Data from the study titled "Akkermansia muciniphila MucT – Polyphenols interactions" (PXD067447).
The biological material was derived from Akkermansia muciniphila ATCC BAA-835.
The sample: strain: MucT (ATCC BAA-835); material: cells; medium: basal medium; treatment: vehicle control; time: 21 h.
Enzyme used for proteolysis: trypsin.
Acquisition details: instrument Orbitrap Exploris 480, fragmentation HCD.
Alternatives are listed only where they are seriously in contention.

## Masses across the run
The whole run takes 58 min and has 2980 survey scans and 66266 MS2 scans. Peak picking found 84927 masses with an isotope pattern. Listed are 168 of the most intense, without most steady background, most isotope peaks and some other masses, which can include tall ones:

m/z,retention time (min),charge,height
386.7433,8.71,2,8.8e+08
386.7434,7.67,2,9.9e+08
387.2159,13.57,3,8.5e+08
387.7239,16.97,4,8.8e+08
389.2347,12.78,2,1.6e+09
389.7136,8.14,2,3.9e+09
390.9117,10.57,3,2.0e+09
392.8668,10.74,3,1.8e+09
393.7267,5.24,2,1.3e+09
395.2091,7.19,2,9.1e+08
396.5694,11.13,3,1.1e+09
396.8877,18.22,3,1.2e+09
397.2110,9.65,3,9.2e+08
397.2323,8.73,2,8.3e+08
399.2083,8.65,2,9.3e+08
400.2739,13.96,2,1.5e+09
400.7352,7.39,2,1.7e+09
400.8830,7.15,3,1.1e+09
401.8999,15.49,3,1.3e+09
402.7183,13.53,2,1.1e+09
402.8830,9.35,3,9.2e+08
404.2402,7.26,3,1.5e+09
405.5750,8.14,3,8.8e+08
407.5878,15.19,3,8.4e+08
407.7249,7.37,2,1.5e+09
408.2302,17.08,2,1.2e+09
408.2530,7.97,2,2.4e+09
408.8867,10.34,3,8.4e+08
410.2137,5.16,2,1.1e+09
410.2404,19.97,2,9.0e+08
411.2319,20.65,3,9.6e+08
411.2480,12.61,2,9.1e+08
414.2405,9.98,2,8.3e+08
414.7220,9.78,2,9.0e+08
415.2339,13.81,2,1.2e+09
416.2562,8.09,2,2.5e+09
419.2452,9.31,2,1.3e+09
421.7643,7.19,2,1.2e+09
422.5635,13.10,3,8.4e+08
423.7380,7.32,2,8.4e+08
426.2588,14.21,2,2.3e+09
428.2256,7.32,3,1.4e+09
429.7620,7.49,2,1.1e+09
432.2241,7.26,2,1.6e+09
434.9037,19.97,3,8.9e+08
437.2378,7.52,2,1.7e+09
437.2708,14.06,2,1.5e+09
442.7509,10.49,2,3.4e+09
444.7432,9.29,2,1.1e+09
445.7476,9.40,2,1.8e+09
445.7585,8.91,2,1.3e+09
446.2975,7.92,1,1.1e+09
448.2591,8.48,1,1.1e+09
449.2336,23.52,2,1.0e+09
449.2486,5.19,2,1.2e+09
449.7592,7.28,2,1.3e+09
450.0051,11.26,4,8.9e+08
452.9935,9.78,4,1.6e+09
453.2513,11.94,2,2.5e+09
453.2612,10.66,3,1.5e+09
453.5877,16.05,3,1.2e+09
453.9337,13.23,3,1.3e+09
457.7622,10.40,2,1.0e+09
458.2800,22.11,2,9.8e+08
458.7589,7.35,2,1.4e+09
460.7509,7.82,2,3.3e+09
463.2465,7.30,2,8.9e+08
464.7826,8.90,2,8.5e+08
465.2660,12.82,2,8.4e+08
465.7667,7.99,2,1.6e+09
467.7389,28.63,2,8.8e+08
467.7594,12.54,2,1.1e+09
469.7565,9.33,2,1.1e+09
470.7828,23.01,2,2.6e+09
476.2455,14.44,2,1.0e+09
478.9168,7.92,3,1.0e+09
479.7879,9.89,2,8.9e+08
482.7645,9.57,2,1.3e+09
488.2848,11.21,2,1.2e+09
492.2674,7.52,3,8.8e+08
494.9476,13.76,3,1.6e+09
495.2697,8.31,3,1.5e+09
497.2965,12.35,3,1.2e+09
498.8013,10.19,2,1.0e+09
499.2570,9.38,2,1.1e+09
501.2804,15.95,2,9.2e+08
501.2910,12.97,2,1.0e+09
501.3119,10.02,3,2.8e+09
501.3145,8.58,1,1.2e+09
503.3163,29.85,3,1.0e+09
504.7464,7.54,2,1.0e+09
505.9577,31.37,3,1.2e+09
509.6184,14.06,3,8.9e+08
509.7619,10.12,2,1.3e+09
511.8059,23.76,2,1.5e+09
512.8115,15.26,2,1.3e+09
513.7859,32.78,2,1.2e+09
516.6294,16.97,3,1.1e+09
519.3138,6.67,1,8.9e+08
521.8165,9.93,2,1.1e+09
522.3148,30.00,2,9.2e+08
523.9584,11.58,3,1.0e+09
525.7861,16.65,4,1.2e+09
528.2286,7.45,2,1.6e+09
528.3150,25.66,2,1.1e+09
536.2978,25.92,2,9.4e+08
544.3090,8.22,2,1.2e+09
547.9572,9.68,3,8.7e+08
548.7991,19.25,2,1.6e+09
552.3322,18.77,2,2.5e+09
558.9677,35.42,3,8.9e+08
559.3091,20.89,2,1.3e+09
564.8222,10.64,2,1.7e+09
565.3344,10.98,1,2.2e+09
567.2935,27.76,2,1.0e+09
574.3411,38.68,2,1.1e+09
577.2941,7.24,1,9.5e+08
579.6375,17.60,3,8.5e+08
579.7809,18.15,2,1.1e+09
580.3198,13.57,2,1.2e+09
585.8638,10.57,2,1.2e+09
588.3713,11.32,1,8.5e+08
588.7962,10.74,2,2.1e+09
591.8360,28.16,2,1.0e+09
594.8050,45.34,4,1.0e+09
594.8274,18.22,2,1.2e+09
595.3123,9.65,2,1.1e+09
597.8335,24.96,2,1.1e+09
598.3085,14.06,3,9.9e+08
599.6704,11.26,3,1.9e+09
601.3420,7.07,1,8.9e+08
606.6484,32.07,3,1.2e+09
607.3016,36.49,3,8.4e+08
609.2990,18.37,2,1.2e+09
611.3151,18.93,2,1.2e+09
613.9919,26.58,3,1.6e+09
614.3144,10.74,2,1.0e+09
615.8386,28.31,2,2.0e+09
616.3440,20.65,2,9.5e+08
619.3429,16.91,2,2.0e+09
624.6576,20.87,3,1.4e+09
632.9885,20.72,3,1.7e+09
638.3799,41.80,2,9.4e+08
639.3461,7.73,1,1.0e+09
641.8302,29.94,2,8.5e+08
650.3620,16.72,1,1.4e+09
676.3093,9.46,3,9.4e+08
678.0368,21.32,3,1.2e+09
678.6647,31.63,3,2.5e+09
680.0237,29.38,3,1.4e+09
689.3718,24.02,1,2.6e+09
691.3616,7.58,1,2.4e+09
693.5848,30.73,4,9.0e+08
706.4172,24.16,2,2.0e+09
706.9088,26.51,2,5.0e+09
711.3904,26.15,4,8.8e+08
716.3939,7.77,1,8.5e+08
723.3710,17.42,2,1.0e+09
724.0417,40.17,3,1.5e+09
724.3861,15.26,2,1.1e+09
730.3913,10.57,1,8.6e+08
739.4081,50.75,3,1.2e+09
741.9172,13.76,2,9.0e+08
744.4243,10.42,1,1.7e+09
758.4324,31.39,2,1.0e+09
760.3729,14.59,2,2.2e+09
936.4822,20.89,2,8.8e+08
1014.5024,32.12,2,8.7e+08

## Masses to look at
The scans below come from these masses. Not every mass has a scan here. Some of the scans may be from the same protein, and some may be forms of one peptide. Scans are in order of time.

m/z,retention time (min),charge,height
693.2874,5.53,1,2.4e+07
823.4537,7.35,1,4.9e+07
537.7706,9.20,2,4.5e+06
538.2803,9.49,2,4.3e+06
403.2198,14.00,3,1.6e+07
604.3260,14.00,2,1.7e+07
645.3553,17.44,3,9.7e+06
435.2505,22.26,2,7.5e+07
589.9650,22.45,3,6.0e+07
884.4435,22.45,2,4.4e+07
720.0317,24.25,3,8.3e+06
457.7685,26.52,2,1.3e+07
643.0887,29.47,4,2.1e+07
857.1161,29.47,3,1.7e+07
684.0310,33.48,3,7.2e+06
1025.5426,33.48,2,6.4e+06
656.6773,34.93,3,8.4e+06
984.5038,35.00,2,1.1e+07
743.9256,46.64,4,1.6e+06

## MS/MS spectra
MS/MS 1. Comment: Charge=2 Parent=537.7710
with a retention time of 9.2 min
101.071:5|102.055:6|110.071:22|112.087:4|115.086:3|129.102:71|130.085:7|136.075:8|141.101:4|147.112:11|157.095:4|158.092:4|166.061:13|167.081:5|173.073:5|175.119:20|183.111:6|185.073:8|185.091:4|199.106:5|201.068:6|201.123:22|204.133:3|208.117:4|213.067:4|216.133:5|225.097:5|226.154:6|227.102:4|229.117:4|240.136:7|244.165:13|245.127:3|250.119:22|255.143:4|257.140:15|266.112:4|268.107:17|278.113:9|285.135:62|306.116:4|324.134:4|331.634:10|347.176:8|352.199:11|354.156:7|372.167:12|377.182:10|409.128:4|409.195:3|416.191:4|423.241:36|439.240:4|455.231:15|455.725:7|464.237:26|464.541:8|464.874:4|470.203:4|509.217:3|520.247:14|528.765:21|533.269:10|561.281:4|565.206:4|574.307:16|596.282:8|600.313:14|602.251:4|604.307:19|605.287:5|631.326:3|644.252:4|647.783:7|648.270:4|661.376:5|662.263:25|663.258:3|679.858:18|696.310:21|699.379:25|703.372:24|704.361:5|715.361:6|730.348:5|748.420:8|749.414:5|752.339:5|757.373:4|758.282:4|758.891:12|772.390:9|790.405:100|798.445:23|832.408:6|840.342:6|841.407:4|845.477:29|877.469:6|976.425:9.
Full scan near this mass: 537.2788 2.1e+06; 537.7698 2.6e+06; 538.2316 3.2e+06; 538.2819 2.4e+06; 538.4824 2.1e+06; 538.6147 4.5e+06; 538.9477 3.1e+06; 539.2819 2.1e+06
Top candidate: FHSVAGTAER, probability 99%
Source protein: Methyltransferase type 11 (Amuc_0618, B2UPH8)
Matched peaks:
m/z 102.055: immonium E
m/z 110.071: immonium H
m/z 112.087: immonium R-NH3
m/z 158.092: y1-NH3
m/z 175.119: y1
m/z 257.140: a2
m/z 285.135: b2
m/z 354.156: b3-H2O
m/z 372.167: b3
m/z 455.231: y9-H2O++
m/z 455.725: y9-NH3++
m/z 464.237: y9++
m/z 528.765: prec-H2O++
m/z 533.269: y5
m/z 604.307: y6
m/z 703.372: y7
m/z 772.390: y8-H2O
m/z 790.405: y8

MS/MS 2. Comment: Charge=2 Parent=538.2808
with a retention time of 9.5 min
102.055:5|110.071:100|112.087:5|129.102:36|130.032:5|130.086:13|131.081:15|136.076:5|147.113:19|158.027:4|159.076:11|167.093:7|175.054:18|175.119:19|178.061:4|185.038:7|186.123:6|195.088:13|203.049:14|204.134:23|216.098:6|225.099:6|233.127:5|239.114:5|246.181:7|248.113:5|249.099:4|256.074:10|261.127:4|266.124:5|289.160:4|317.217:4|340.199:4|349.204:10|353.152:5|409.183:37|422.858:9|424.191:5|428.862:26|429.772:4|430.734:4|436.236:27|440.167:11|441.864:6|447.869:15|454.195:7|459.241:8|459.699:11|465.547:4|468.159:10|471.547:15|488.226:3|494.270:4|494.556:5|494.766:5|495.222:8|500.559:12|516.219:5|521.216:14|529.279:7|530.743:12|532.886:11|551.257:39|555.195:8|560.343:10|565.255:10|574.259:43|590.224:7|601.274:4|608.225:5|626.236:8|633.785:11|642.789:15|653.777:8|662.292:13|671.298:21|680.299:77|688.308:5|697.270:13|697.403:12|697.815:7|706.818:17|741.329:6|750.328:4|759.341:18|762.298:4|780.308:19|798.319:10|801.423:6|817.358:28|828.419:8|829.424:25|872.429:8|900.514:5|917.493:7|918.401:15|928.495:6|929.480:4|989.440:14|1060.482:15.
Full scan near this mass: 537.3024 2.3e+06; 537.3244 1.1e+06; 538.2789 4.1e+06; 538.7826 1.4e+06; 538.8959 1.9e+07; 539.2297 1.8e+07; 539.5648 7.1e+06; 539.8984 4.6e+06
Top candidate: SAGYHTAAIGK, probability 99%
Source protein: Sulfatase (Amuc_0953, B2UQQ0)
Matched peaks:
m/z 110.071: immonium H
m/z 129.102: y1-H2O
m/z 130.086: y1-NH3
m/z 131.081: a2
m/z 136.076: immonium Y
m/z 147.113: y1
m/z 159.076: b2
m/z 186.123: y2-H2O
m/z 204.134: y2
m/z 216.098: b3
m/z 317.217: y3
m/z 340.199: y7-H2O++
m/z 349.204: y7++
m/z 430.734: y8++
m/z 459.241: y9++
m/z 488.226: a5
m/z 494.766: y10++
m/z 516.219: b5
m/z 529.279: prec-H2O++
m/z 560.343: y6
m/z 688.308: b7
m/z 697.403: y7
m/z 741.329: b8-H2O
m/z 759.341: b8
m/z 872.429: b9
m/z 917.493: y9

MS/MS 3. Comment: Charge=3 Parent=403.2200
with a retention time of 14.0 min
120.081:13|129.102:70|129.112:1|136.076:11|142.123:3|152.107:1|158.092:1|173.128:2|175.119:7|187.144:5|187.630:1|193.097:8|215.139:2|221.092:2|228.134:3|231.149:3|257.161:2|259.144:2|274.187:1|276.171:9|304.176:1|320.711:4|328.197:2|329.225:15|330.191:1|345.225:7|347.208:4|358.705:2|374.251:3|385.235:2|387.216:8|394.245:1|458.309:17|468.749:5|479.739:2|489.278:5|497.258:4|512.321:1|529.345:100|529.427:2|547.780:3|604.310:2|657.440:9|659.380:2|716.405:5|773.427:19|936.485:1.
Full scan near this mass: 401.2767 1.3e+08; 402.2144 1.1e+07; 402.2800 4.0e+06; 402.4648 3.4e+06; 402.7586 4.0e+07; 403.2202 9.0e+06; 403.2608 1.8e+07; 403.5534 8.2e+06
Top candidate: LTGYGGGLDAKR, probability 99%
Source protein: Methylated-DNA--protein-cysteine methyltransferase (Amuc_1567, B2ULK1)
Matched peaks:
m/z 129.112: immonium R
m/z 136.076: immonium Y
m/z 158.092: y1-NH3
m/z 175.119: y1
m/z 187.144: a2
m/z 187.630: y3++
m/z 215.139: b2
m/z 228.134: internal-GGL
m/z 330.191: y6++
m/z 358.705: y7++
m/z 374.251: y3
m/z 387.216: y8++
m/z 468.749: y9++
m/z 489.278: y4
m/z 497.258: y10++
m/z 547.780: y11++
m/z 659.380: y6
m/z 716.405: y7
m/z 773.427: y8
m/z 936.485: y9

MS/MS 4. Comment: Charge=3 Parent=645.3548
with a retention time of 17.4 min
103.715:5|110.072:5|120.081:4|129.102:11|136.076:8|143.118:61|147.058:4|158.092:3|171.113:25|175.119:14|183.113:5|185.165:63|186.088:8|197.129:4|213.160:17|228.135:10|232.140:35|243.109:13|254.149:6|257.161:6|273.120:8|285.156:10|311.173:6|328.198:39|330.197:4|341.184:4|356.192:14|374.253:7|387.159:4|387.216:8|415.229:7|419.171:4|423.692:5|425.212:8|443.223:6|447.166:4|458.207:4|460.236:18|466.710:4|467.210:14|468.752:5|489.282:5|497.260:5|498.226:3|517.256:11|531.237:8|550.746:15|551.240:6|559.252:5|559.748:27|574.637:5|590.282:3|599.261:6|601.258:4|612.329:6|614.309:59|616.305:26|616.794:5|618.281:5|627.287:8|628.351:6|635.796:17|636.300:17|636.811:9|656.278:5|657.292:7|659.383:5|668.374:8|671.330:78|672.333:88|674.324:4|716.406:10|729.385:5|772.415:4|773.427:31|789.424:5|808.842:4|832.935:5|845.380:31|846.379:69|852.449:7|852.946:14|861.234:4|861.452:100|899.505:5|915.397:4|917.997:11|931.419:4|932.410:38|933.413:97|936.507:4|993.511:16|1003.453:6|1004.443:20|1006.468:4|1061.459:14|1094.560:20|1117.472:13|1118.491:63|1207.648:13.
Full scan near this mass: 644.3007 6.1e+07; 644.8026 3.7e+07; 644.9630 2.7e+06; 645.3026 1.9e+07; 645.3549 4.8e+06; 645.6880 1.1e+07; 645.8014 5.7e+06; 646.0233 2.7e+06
Relative to scan 3, this peptide measures about 726.40 Da heavier. Recurring here: that scan's y4, y6, y6++, y7, y8, y8++, y9++ and y10++.
Top candidate: VIGSNQKLTGYGGGLDAKR, probability 99%
Source protein: Methylated-DNA--protein-cysteine methyltransferase (Amuc_1567, B2ULK1)
Matched peaks:
m/z 136.076: immonium Y
m/z 158.092: y1-NH3
m/z 175.119: y1
m/z 185.165: a2
m/z 213.160: b2
m/z 228.135: internal-GGL
m/z 285.156: internal-GGGL
m/z 330.197: y6++
m/z 374.253: y3
m/z 387.216: y8++
m/z 460.236: y9-NH3++
m/z 468.752: y9++
m/z 489.282: y4
m/z 497.260: y10++
m/z 574.637: y17+++
m/z 612.329: y18+++
m/z 659.383: y6
m/z 668.374: y13++
m/z 716.406: y7
m/z 773.427: y8
m/z 789.424: y15++
m/z 832.935: y16++
m/z 852.449: y17-H2O++
m/z 852.946: y17-NH3++
m/z 861.452: y17++
m/z 917.997: y18++
m/z 993.511: y10
m/z 1094.560: y11
m/z 1207.648: y12

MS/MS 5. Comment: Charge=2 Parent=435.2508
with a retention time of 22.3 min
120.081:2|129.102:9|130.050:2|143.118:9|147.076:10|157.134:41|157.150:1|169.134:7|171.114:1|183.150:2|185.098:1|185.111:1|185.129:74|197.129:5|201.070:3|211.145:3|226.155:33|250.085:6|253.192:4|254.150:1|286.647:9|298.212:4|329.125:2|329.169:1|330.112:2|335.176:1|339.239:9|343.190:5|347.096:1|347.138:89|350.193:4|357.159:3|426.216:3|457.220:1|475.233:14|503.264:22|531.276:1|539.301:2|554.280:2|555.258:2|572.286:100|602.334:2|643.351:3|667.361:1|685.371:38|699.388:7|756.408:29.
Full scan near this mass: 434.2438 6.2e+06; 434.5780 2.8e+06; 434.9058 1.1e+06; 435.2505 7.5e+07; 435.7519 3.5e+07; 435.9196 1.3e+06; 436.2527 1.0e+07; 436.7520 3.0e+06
Top candidate: IALPKPCQ, probability 99%
Source protein: Acetolactate synthase small subunit (Amuc_0809, B2UQA7)
Matched peaks:
m/z 130.050: y1-NH3
m/z 147.076: y1
m/z 157.134: a2
m/z 183.150: internal-LP-CO
m/z 185.129: b2
m/z 201.070: internal-PC
m/z 211.145: internal-LP
m/z 226.155: internal-PK
m/z 250.085: y2
m/z 286.647: y5++
m/z 298.212: b3
m/z 329.125: y3-H2O
m/z 330.112: y3-NH3
m/z 339.239: internal-LPK
m/z 343.190: y6++
m/z 347.138: y3
m/z 426.216: internal-PKPC
m/z 457.220: y4-H2O
m/z 475.233: y4
m/z 555.258: y5-NH3
m/z 572.286: y5
m/z 685.371: y6
m/z 756.408: y7
Probably mixed in: GLPVPAGMK/2 at m/z 435.25, with b2 171.114, y3 335.176, y5 503.264, y6 602.334, y7 699.388

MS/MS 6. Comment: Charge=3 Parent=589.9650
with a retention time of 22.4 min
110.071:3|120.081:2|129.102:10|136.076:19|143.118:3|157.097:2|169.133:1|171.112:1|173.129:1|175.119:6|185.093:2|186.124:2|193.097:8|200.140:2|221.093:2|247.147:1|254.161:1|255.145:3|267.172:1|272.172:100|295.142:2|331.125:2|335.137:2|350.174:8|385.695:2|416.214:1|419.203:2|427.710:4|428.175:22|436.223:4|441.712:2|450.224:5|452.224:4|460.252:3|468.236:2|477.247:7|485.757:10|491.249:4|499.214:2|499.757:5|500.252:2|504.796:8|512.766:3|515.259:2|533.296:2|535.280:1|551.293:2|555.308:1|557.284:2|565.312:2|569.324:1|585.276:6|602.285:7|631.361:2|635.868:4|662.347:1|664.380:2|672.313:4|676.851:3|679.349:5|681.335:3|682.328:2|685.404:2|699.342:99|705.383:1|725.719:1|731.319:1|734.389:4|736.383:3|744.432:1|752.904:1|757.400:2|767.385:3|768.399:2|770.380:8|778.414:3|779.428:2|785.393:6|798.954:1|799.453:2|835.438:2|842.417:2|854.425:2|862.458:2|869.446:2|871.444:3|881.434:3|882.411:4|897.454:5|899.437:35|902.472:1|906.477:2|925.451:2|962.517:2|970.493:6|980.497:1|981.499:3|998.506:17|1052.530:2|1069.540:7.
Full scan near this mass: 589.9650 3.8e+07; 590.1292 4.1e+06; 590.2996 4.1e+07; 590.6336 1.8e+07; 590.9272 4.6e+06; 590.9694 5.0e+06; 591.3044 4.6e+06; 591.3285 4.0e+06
Top candidate: GYNIHSLNVAPSQDPR, probability 99%
Source protein: Acetolactate synthase small subunit (Amuc_0809, B2UQA7)
Matched peaks:
m/z 110.071: immonium H
m/z 136.076: immonium Y
m/z 143.118: internal-VA-CO
m/z 157.097: internal-PS-CO
m/z 171.112: internal-VA
m/z 175.119: y1
m/z 185.093: internal-PS
m/z 193.097: a2
m/z 221.093: b2
m/z 254.161: y2-H2O
m/z 255.145: y2-NH3
m/z 272.172: y2
m/z 331.125: internal-SQD
m/z 335.137: b3
m/z 350.174: y6++
m/z 385.695: y7++
m/z 428.175: internal-PSQD
m/z 441.712: b8-NH3++
m/z 450.224: b8++
m/z 452.224: internal-NIHS
m/z 491.249: b9-NH3++
m/z 499.757: b9++
m/z 515.259: y4
m/z 535.280: b10++
m/z 557.284: a5
m/z 585.276: b5
m/z 602.285: y5
m/z 672.313: b6
m/z 681.335: y6-H2O
m/z 699.342: y6
m/z 757.400: a7
m/z 767.385: b7-H2O
m/z 770.380: y7
m/z 785.393: b7
m/z 869.446: y8
m/z 871.444: a8
m/z 881.434: b8-H2O
m/z 882.411: b8-NH3
m/z 899.437: b8
m/z 980.497: b9-H2O
m/z 998.506: b9
m/z 1052.530: b10-NH3
m/z 1069.540: b10

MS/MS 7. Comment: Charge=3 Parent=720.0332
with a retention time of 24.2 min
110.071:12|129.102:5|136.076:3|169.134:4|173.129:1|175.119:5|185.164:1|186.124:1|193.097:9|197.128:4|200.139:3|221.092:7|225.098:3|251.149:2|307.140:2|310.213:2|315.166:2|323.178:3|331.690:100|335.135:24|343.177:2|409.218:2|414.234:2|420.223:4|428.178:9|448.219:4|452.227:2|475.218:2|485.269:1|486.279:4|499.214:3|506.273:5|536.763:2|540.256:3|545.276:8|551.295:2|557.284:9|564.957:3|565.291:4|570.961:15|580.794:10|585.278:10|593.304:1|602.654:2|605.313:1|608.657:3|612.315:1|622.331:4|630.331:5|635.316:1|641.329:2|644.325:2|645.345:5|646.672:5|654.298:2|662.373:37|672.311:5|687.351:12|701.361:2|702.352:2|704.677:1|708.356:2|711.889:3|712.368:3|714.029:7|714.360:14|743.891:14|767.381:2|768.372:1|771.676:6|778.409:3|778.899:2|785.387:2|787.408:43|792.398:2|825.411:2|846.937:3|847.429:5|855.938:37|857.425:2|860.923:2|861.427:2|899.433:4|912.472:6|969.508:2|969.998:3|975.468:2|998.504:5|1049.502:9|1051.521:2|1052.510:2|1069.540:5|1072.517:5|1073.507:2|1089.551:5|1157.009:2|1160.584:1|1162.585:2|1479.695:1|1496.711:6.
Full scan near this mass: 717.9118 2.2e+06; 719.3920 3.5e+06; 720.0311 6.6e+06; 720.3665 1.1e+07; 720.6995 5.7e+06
Compared with scan 6, the neutral mass is about 390.20 Da heavier. The peaks in common include that scan's b3, b5, b6, b7, b8, b9, b10 and y1. Shifted by that mass, divided by the ion's charge: scan 6's y2 to 662.373 (y5 here), y6 to 1089.551 (y9 here), y6++ to 545.276 (y9++ here), y7 to 1160.584 (y10 here), y7++ to 580.794 (y10++ here).
Top candidate: GYNIHSLNVAPSQDPRFSR, probability 99%
Source protein: Acetolactate synthase small subunit (Amuc_0809, B2UQA7)
Matched peaks:
m/z 110.071: immonium H
m/z 136.076: immonium Y
m/z 175.119: y1
m/z 193.097: a2
m/z 221.092: b2
m/z 225.098: internal-HS
m/z 251.149: internal-IH
m/z 307.140: a3
m/z 315.166: internal-SLN
m/z 323.178: y5-NH3++
m/z 331.690: y5++
m/z 335.135: b3
m/z 409.218: y3
m/z 414.234: internal-SLNV
m/z 420.223: a4
m/z 428.178: internal-PSQD
m/z 448.219: b4
m/z 452.227: internal-NIHS
m/z 536.763: y9-NH3++
m/z 545.276: y9++
m/z 557.284: a5
m/z 580.794: y10++
m/z 585.278: b5
m/z 608.657: y16+++
m/z 630.331: y11++
m/z 645.345: y5-NH3
m/z 646.672: y17+++
m/z 654.298: b6-H2O
m/z 662.373: y5
m/z 672.311: b6
m/z 687.351: y12++
m/z 714.029: prec-H2O+++
m/z 714.360: prec-NH3+++
m/z 743.891: y13++
m/z 767.381: b7-H2O
m/z 768.372: b7-NH3
m/z 778.409: y14-H2O++
m/z 778.899: y14-NH3++
m/z 785.387: b7
m/z 787.408: y14++
m/z 846.937: y15-H2O++
m/z 847.429: y15-NH3++
m/z 855.938: y15++
m/z 899.433: b8
m/z 912.472: y16++
m/z 969.508: y17++
m/z 975.468: y8-NH3
m/z 998.504: b9
m/z 1052.510: b10-NH3
m/z 1069.540: b10
m/z 1072.517: y9-NH3
m/z 1089.551: y9
m/z 1160.584: y10
m/z 1479.695: b14-NH3
m/z 1496.711: b14

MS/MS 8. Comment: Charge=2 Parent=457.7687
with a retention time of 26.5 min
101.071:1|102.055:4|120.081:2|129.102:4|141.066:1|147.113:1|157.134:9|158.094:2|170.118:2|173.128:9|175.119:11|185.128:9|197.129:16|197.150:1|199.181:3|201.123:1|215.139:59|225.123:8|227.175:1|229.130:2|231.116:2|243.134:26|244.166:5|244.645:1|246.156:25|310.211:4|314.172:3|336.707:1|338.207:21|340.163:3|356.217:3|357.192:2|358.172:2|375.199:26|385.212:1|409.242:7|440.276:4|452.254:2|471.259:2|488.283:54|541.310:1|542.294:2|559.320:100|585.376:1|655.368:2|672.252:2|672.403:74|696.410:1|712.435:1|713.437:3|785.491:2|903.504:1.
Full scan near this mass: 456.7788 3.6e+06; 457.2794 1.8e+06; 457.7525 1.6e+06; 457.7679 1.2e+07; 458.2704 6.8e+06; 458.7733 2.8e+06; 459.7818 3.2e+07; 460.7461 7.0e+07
Top candidate: ELLALEAR, probability 99%
Source protein: Methylated-DNA--protein-cysteine methyltransferase (Amuc_1567, B2ULK1)
Matched peaks:
m/z 102.055: a1
m/z 157.134: internal-LA-CO
m/z 158.094: y1-NH3
m/z 175.119: y1
m/z 185.128: internal-LA
m/z 199.181: internal-LL-CO
m/z 215.139: a2
m/z 225.123: b2-H2O
m/z 227.175: internal-LL
m/z 229.130: y2-NH3
m/z 243.134: b2
m/z 244.645: y4++
m/z 246.156: y2
m/z 314.172: internal-ALE
m/z 336.707: y6++
m/z 338.207: b3-H2O
m/z 356.217: b3
m/z 357.192: y3-H2O
m/z 358.172: y3-NH3
m/z 375.199: y3
m/z 409.242: b4-H2O
m/z 471.259: y4-NH3
m/z 488.283: y4
m/z 541.310: y5-H2O
m/z 542.294: y5-NH3
m/z 559.320: y5
m/z 672.403: y6
m/z 785.491: y7

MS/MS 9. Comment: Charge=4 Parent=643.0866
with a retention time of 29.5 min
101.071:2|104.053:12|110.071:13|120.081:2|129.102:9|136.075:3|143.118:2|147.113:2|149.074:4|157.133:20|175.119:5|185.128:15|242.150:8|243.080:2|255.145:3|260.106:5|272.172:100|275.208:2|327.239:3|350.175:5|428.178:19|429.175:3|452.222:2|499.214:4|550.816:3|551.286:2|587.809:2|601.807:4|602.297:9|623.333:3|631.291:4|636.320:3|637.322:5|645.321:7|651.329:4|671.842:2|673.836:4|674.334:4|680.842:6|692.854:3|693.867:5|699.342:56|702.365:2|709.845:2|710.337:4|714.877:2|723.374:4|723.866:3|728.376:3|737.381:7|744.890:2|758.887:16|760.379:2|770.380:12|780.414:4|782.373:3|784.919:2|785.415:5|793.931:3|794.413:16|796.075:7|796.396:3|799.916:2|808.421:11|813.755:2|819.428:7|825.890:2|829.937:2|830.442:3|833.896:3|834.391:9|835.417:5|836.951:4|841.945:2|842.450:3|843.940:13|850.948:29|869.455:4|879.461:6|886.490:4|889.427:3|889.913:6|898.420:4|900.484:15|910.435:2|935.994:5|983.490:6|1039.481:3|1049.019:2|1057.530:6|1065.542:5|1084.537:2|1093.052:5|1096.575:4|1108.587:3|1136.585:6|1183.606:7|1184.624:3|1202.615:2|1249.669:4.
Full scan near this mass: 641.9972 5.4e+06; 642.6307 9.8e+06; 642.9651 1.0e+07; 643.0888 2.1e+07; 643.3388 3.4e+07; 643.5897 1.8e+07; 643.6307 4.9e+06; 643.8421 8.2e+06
Compared with scan 6, the neutral mass is about 801.44 Da heavier. The peaks in common include scan 6's y1, y2, y6, y6++, y7 and y8. Moved by the same mass, divided by the ion's charge: scan 6's b3 to 1136.585 (b11 here), b8++ to 850.948 (b16++ here), b9++ to 900.484 (b17++ here), b10++ to 935.994 (b18++ here).
Top candidate: IAGLFSGRGYNIHSLNVAPSQDPR, probability 99%
Source protein: Acetolactate synthase small subunit (Amuc_0809, B2UQA7)
Matched peaks:
m/z 101.071: immonium Q
m/z 110.071: immonium H
m/z 120.081: immonium F
m/z 136.075: immonium Y
m/z 157.133: a2
m/z 175.119: y1
m/z 185.128: b2
m/z 242.150: b3
m/z 255.145: y2-NH3
m/z 272.172: y2
m/z 350.175: y6++
m/z 428.178: internal-PSQD
m/z 452.222: internal-NIHS
m/z 693.867: b13++
m/z 699.342: y6
m/z 728.376: b21+++
m/z 737.381: b14++
m/z 770.380: y7
m/z 784.919: b15-H2O++
m/z 793.931: b15++
m/z 841.945: b16-H2O++
m/z 842.450: b9-NH3
m/z 850.948: b16++
m/z 869.455: y8
m/z 900.484: b17++
m/z 935.994: b18++
m/z 983.490: y9
m/z 1096.575: y10
m/z 1108.587: a11
m/z 1136.585: b11
m/z 1183.606: y11
m/z 1249.669: b12

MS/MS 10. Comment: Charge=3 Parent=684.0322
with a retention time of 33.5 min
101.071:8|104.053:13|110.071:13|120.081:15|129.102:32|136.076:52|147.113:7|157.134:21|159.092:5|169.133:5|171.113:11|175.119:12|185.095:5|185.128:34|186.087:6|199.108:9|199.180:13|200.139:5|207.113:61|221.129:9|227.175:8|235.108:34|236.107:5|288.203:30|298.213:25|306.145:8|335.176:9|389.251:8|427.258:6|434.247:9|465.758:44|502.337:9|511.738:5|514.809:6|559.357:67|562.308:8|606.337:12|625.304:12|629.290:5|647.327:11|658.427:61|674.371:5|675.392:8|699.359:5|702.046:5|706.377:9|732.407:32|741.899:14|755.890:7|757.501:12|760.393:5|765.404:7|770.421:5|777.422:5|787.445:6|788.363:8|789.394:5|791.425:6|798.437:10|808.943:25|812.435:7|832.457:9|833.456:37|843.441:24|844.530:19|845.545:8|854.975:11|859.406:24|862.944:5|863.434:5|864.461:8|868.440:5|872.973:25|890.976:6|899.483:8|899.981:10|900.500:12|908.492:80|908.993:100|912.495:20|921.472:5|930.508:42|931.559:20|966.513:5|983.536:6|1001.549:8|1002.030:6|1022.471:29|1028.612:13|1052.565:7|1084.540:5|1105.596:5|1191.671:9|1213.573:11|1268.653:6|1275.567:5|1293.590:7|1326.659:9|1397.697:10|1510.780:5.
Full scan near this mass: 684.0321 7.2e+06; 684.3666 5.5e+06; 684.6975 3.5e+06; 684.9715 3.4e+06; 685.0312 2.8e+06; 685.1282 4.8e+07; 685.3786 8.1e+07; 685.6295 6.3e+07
Top candidate: AYAQGRPDYPSSVVGLLTR, probability 99%
Source protein: Methyltransferase type 11 (Amuc_0618, B2UPH8)
Matched peaks:
m/z 101.071: immonium Q
m/z 136.076: immonium Y
m/z 171.113: internal-GL
m/z 175.119: y1
m/z 186.087: internal-QG
m/z 199.180: internal-LL-CO
m/z 207.113: a2
m/z 227.175: internal-LL
m/z 235.108: b2
m/z 306.145: b3
m/z 389.251: y3
m/z 502.337: y4
m/z 511.738: b9++
m/z 514.809: y10++
m/z 559.357: y5
m/z 647.327: b6
m/z 658.427: y6
m/z 757.501: y7
m/z 808.943: y15++
m/z 844.530: y8
m/z 859.406: b8
m/z 864.461: y16-NH3++
m/z 872.973: y16++
m/z 899.483: y17-H2O++
m/z 899.981: y17-NH3++
m/z 908.492: y17++
m/z 908.993: y17++ M+1
m/z 931.559: y9
m/z 1022.471: b9
m/z 1028.612: y10
m/z 1191.671: y11
m/z 1275.567: b12-H2O
m/z 1293.590: b12

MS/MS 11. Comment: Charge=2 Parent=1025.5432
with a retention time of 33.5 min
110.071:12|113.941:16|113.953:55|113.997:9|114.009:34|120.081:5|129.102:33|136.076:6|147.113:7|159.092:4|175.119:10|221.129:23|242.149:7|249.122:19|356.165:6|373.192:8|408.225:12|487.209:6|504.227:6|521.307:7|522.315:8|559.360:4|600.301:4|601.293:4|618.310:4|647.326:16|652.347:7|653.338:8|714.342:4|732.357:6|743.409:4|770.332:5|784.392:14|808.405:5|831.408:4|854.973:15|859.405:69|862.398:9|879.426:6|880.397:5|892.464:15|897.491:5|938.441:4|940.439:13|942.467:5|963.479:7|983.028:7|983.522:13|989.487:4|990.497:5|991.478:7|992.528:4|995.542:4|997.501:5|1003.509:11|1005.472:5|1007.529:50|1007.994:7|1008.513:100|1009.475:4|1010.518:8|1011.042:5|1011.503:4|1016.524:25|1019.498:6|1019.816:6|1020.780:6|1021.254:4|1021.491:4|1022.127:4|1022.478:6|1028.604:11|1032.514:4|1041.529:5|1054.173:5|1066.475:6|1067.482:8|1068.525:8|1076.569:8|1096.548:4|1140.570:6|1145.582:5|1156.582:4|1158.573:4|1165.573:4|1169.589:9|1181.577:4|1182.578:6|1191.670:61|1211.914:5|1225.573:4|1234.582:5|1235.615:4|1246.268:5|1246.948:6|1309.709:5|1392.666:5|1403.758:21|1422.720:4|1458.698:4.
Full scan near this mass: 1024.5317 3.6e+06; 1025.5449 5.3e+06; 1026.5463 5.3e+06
The same neutral mass as scan 10, at another charge and at about the same time. Shared peaks include scan 10's b6, b8, b9, y1, y5, y10 and y11.
Top candidate: AYAQGRPDYPSSVVGLLTR, probability 90%
Source protein: Methyltransferase type 11 (Amuc_0618, B2UPH8)
Matched peaks:
m/z 136.076: immonium Y
m/z 175.119: y1
m/z 559.360: y5
m/z 647.326: b6
m/z 831.408: b16++
m/z 859.405: b8
m/z 1016.524: prec-H2O++
m/z 1022.478: b9
m/z 1028.604: y10
m/z 1191.670: y11
m/z 1392.666: b13
m/z 1403.758: y13

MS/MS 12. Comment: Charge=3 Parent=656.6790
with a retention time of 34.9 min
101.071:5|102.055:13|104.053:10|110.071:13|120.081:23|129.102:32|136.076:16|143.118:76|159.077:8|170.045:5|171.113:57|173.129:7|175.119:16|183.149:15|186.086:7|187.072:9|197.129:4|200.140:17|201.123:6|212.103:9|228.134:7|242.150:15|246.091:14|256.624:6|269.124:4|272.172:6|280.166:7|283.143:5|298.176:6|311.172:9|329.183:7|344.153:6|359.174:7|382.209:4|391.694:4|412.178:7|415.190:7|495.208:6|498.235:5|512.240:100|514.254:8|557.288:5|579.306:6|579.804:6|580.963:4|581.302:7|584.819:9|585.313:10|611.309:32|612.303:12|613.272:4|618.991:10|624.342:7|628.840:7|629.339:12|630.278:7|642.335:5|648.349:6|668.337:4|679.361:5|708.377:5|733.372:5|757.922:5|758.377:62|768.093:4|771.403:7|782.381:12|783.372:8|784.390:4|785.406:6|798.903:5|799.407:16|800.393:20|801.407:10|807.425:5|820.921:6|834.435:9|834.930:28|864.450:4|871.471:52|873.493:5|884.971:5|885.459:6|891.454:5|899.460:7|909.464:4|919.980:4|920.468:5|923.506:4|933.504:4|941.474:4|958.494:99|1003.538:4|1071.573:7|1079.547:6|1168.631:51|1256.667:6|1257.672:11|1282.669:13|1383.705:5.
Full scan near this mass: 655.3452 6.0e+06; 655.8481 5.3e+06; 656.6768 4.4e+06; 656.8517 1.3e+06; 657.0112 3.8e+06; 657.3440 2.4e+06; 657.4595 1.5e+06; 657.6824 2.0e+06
Top candidate: AVASANATNPISIFVPCHR, probability 99%
Source protein: Methylated-DNA--protein-cysteine methyltransferase (Amuc_1567, B2ULK1)
Matched peaks:
m/z 110.071: immonium H
m/z 120.081: immonium F
m/z 143.118: a2
m/z 159.077: internal-AS
m/z 171.113: b2
m/z 173.129: internal-IS-CO
m/z 175.119: y1
m/z 186.086: internal-AN
m/z 197.129: internal-VP
m/z 201.123: internal-IS
m/z 212.103: internal-NP
m/z 242.150: b3
m/z 256.624: y4++
m/z 280.166: internal-PIS-H2O
m/z 298.176: internal-PIS
m/z 311.172: b4-H2O
m/z 329.183: b4
m/z 382.209: b5-H2O
m/z 415.190: y3
m/z 495.208: y4-NH3
m/z 512.240: y4
m/z 584.819: y10++
m/z 611.309: y5
m/z 668.337: b8-H2O
m/z 758.377: y6
m/z 782.381: b9-H2O
m/z 783.372: b9-NH3
m/z 800.393: b9
m/z 899.460: y17++
m/z 941.474: y8-NH3
m/z 958.494: y8
m/z 1071.573: y9
m/z 1079.547: b12-H2O
m/z 1168.631: y10
m/z 1282.669: y11

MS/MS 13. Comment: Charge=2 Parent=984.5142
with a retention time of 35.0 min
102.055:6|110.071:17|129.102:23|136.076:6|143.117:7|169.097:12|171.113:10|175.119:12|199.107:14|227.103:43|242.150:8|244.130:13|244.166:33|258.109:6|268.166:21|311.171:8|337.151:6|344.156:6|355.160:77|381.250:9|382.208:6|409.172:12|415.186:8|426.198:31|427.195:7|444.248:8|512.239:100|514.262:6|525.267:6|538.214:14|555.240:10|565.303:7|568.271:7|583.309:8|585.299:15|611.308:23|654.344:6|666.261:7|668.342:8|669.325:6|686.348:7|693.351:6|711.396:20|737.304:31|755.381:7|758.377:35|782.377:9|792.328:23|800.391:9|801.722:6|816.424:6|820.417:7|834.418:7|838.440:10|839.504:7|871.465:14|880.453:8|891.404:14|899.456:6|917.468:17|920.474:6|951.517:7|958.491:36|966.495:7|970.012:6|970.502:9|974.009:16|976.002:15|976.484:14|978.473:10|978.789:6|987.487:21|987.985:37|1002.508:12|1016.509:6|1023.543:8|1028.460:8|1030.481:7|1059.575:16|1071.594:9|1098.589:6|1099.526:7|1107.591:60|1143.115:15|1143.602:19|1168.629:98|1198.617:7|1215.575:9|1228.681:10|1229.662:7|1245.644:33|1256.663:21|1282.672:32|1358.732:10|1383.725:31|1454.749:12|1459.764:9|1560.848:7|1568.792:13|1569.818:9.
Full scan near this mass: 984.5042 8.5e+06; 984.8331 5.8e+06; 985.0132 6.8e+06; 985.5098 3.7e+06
The same neutral mass as scan 12, in a different charge state and at about the same time. The peaks in common include scan 12's y3, y4, y5, y6, y8, y10, y11 and y17++.
Top candidate: AVASANATNPISIFVPCHR, probability 99%
Source protein: Methylated-DNA--protein-cysteine methyltransferase (Amuc_1567, B2ULK1)
Matched peaks:
m/z 110.071: immonium H
m/z 143.117: a2
m/z 171.113: b2
m/z 175.119: y1
m/z 242.150: b3
m/z 311.171: b4-H2O
m/z 344.156: internal-ASAN
m/z 382.208: b5-H2O
m/z 415.186: y3
m/z 512.239: y4
m/z 514.262: b6
m/z 568.271: b7-NH3
m/z 585.299: b7
m/z 611.308: y5
m/z 668.342: b8-H2O
m/z 669.325: b8-NH3
m/z 686.348: b8
m/z 758.377: y6
m/z 782.377: b9-H2O
m/z 800.391: b9
m/z 820.417: y15++
m/z 871.465: y7
m/z 899.456: y17++
m/z 958.491: y8
m/z 976.002: prec-NH3++
m/z 1168.629: y10
m/z 1282.672: y11
m/z 1383.725: y12
m/z 1454.749: y13
m/z 1568.792: y14

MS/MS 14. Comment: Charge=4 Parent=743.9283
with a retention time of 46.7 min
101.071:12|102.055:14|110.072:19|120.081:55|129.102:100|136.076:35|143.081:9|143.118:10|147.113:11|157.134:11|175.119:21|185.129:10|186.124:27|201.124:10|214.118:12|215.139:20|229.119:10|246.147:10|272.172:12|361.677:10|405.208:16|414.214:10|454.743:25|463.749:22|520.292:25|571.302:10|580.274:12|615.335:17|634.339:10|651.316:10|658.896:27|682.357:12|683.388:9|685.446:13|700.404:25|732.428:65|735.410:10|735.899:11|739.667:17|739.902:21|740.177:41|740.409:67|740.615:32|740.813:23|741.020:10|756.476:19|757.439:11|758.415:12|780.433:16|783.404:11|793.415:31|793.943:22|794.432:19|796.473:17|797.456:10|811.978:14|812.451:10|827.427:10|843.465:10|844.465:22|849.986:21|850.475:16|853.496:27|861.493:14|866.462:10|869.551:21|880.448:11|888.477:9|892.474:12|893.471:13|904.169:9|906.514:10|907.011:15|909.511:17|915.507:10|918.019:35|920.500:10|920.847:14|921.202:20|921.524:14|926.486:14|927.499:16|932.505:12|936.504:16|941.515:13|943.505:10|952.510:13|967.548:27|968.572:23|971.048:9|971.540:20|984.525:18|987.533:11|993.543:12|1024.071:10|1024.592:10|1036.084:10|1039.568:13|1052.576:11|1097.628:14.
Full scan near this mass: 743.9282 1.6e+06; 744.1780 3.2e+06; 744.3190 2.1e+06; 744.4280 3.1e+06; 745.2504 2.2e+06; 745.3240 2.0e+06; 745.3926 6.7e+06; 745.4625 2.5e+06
Top candidate: MTRHTISVLVENKFGVLARIAGLFSGR, probability 90%
Source protein: Acetolactate synthase small subunit (Amuc_0809, B2UQA7)
Matched peaks:
m/z 102.055: immonium E
m/z 110.072: immonium H
m/z 120.081: immonium F
m/z 175.119: y1
m/z 405.208: b7-H2O++
m/z 414.214: b7++
m/z 454.743: b8-H2O++
m/z 463.749: b8++
m/z 520.292: b9++
m/z 634.339: b11++
m/z 658.896: y13++
m/z 682.357: b12-H2O++
m/z 732.428: y14++
m/z 739.667: prec-NH3++++
m/z 796.473: y15++
m/z 827.427: b7
m/z 853.496: y16++
m/z 907.011: b16++
m/z 909.511: y17-NH3++
m/z 918.019: y17++
m/z 926.486: b8
m/z 967.548: y18++
m/z 1039.568: b9

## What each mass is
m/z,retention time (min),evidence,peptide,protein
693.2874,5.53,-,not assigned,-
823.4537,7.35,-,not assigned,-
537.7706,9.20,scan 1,FHSVAGTAER,Methyltransferase type 11 (B2UPH8)
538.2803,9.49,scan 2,SAGYHTAAIGK,Sulfatase (B2UQQ0)
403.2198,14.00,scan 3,LTGYGGGLDAKR,Methylated-DNA--protein-cysteine methyltransferase (B2ULK1)
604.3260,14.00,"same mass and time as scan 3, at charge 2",LTGYGGGLDAKR,Methylated-DNA--protein-cysteine methyltransferase (B2ULK1)
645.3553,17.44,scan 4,VIGSNQKLTGYGGGLDAKR,Methylated-DNA--protein-cysteine methyltransferase (B2ULK1)
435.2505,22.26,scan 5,IALPKPCQ,Acetolactate synthase small subunit (B2UQA7)
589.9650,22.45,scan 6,GYNIHSLNVAPSQDPR,Acetolactate synthase small subunit (B2UQA7)
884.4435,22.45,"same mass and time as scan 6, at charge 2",GYNIHSLNVAPSQDPR,Acetolactate synthase small subunit (B2UQA7)
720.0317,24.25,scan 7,GYNIHSLNVAPSQDPRFSR,Acetolactate synthase small subunit (B2UQA7)
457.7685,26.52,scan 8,ELLALEAR,Methylated-DNA--protein-cysteine methyltransferase (B2ULK1)
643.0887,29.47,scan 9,IAGLFSGRGYNIHSLNVAPSQDPR,Acetolactate synthase small subunit (B2UQA7)
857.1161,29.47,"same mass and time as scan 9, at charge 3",IAGLFSGRGYNIHSLNVAPSQDPR,Acetolactate synthase small subunit (B2UQA7)
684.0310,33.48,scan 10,AYAQGRPDYPSSVVGLLTR,Methyltransferase type 11 (B2UPH8)
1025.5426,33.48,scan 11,AYAQGRPDYPSSVVGLLTR,Methyltransferase type 11 (B2UPH8)
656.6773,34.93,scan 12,AVASANATNPISIFVPCHR,Methylated-DNA--protein-cysteine methyltransferase (B2ULK1)
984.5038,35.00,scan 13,AVASANATNPISIFVPCHR,Methylated-DNA--protein-cysteine methyltransferase (B2ULK1)
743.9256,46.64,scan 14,MTRHTISVLVENKFGVLARIAGLFSGR,Acetolactate synthase small subunit (B2UQA7)

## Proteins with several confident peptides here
- Scans 1, 10 and 11: 2 peptides of Methyltransferase type 11 (Amuc_0618, B2UPH8). These scans cover residues 13-31 and 84-93 of its 249 residues.
- Scans 3, 4, 8, 12 and 13: 4 peptides of Methylated-DNA--protein-cysteine methyltransferase (Amuc_1567, B2ULK1). These scans cover residues 122-167 of its 175 residues.
- Scans 5, 6, 7, 9 and 14: 5 peptides of Acetolactate synthase small subunit (Amuc_0809, B2UQA7). These scans cover residues 1-46 and 153-160 of its 160 residues.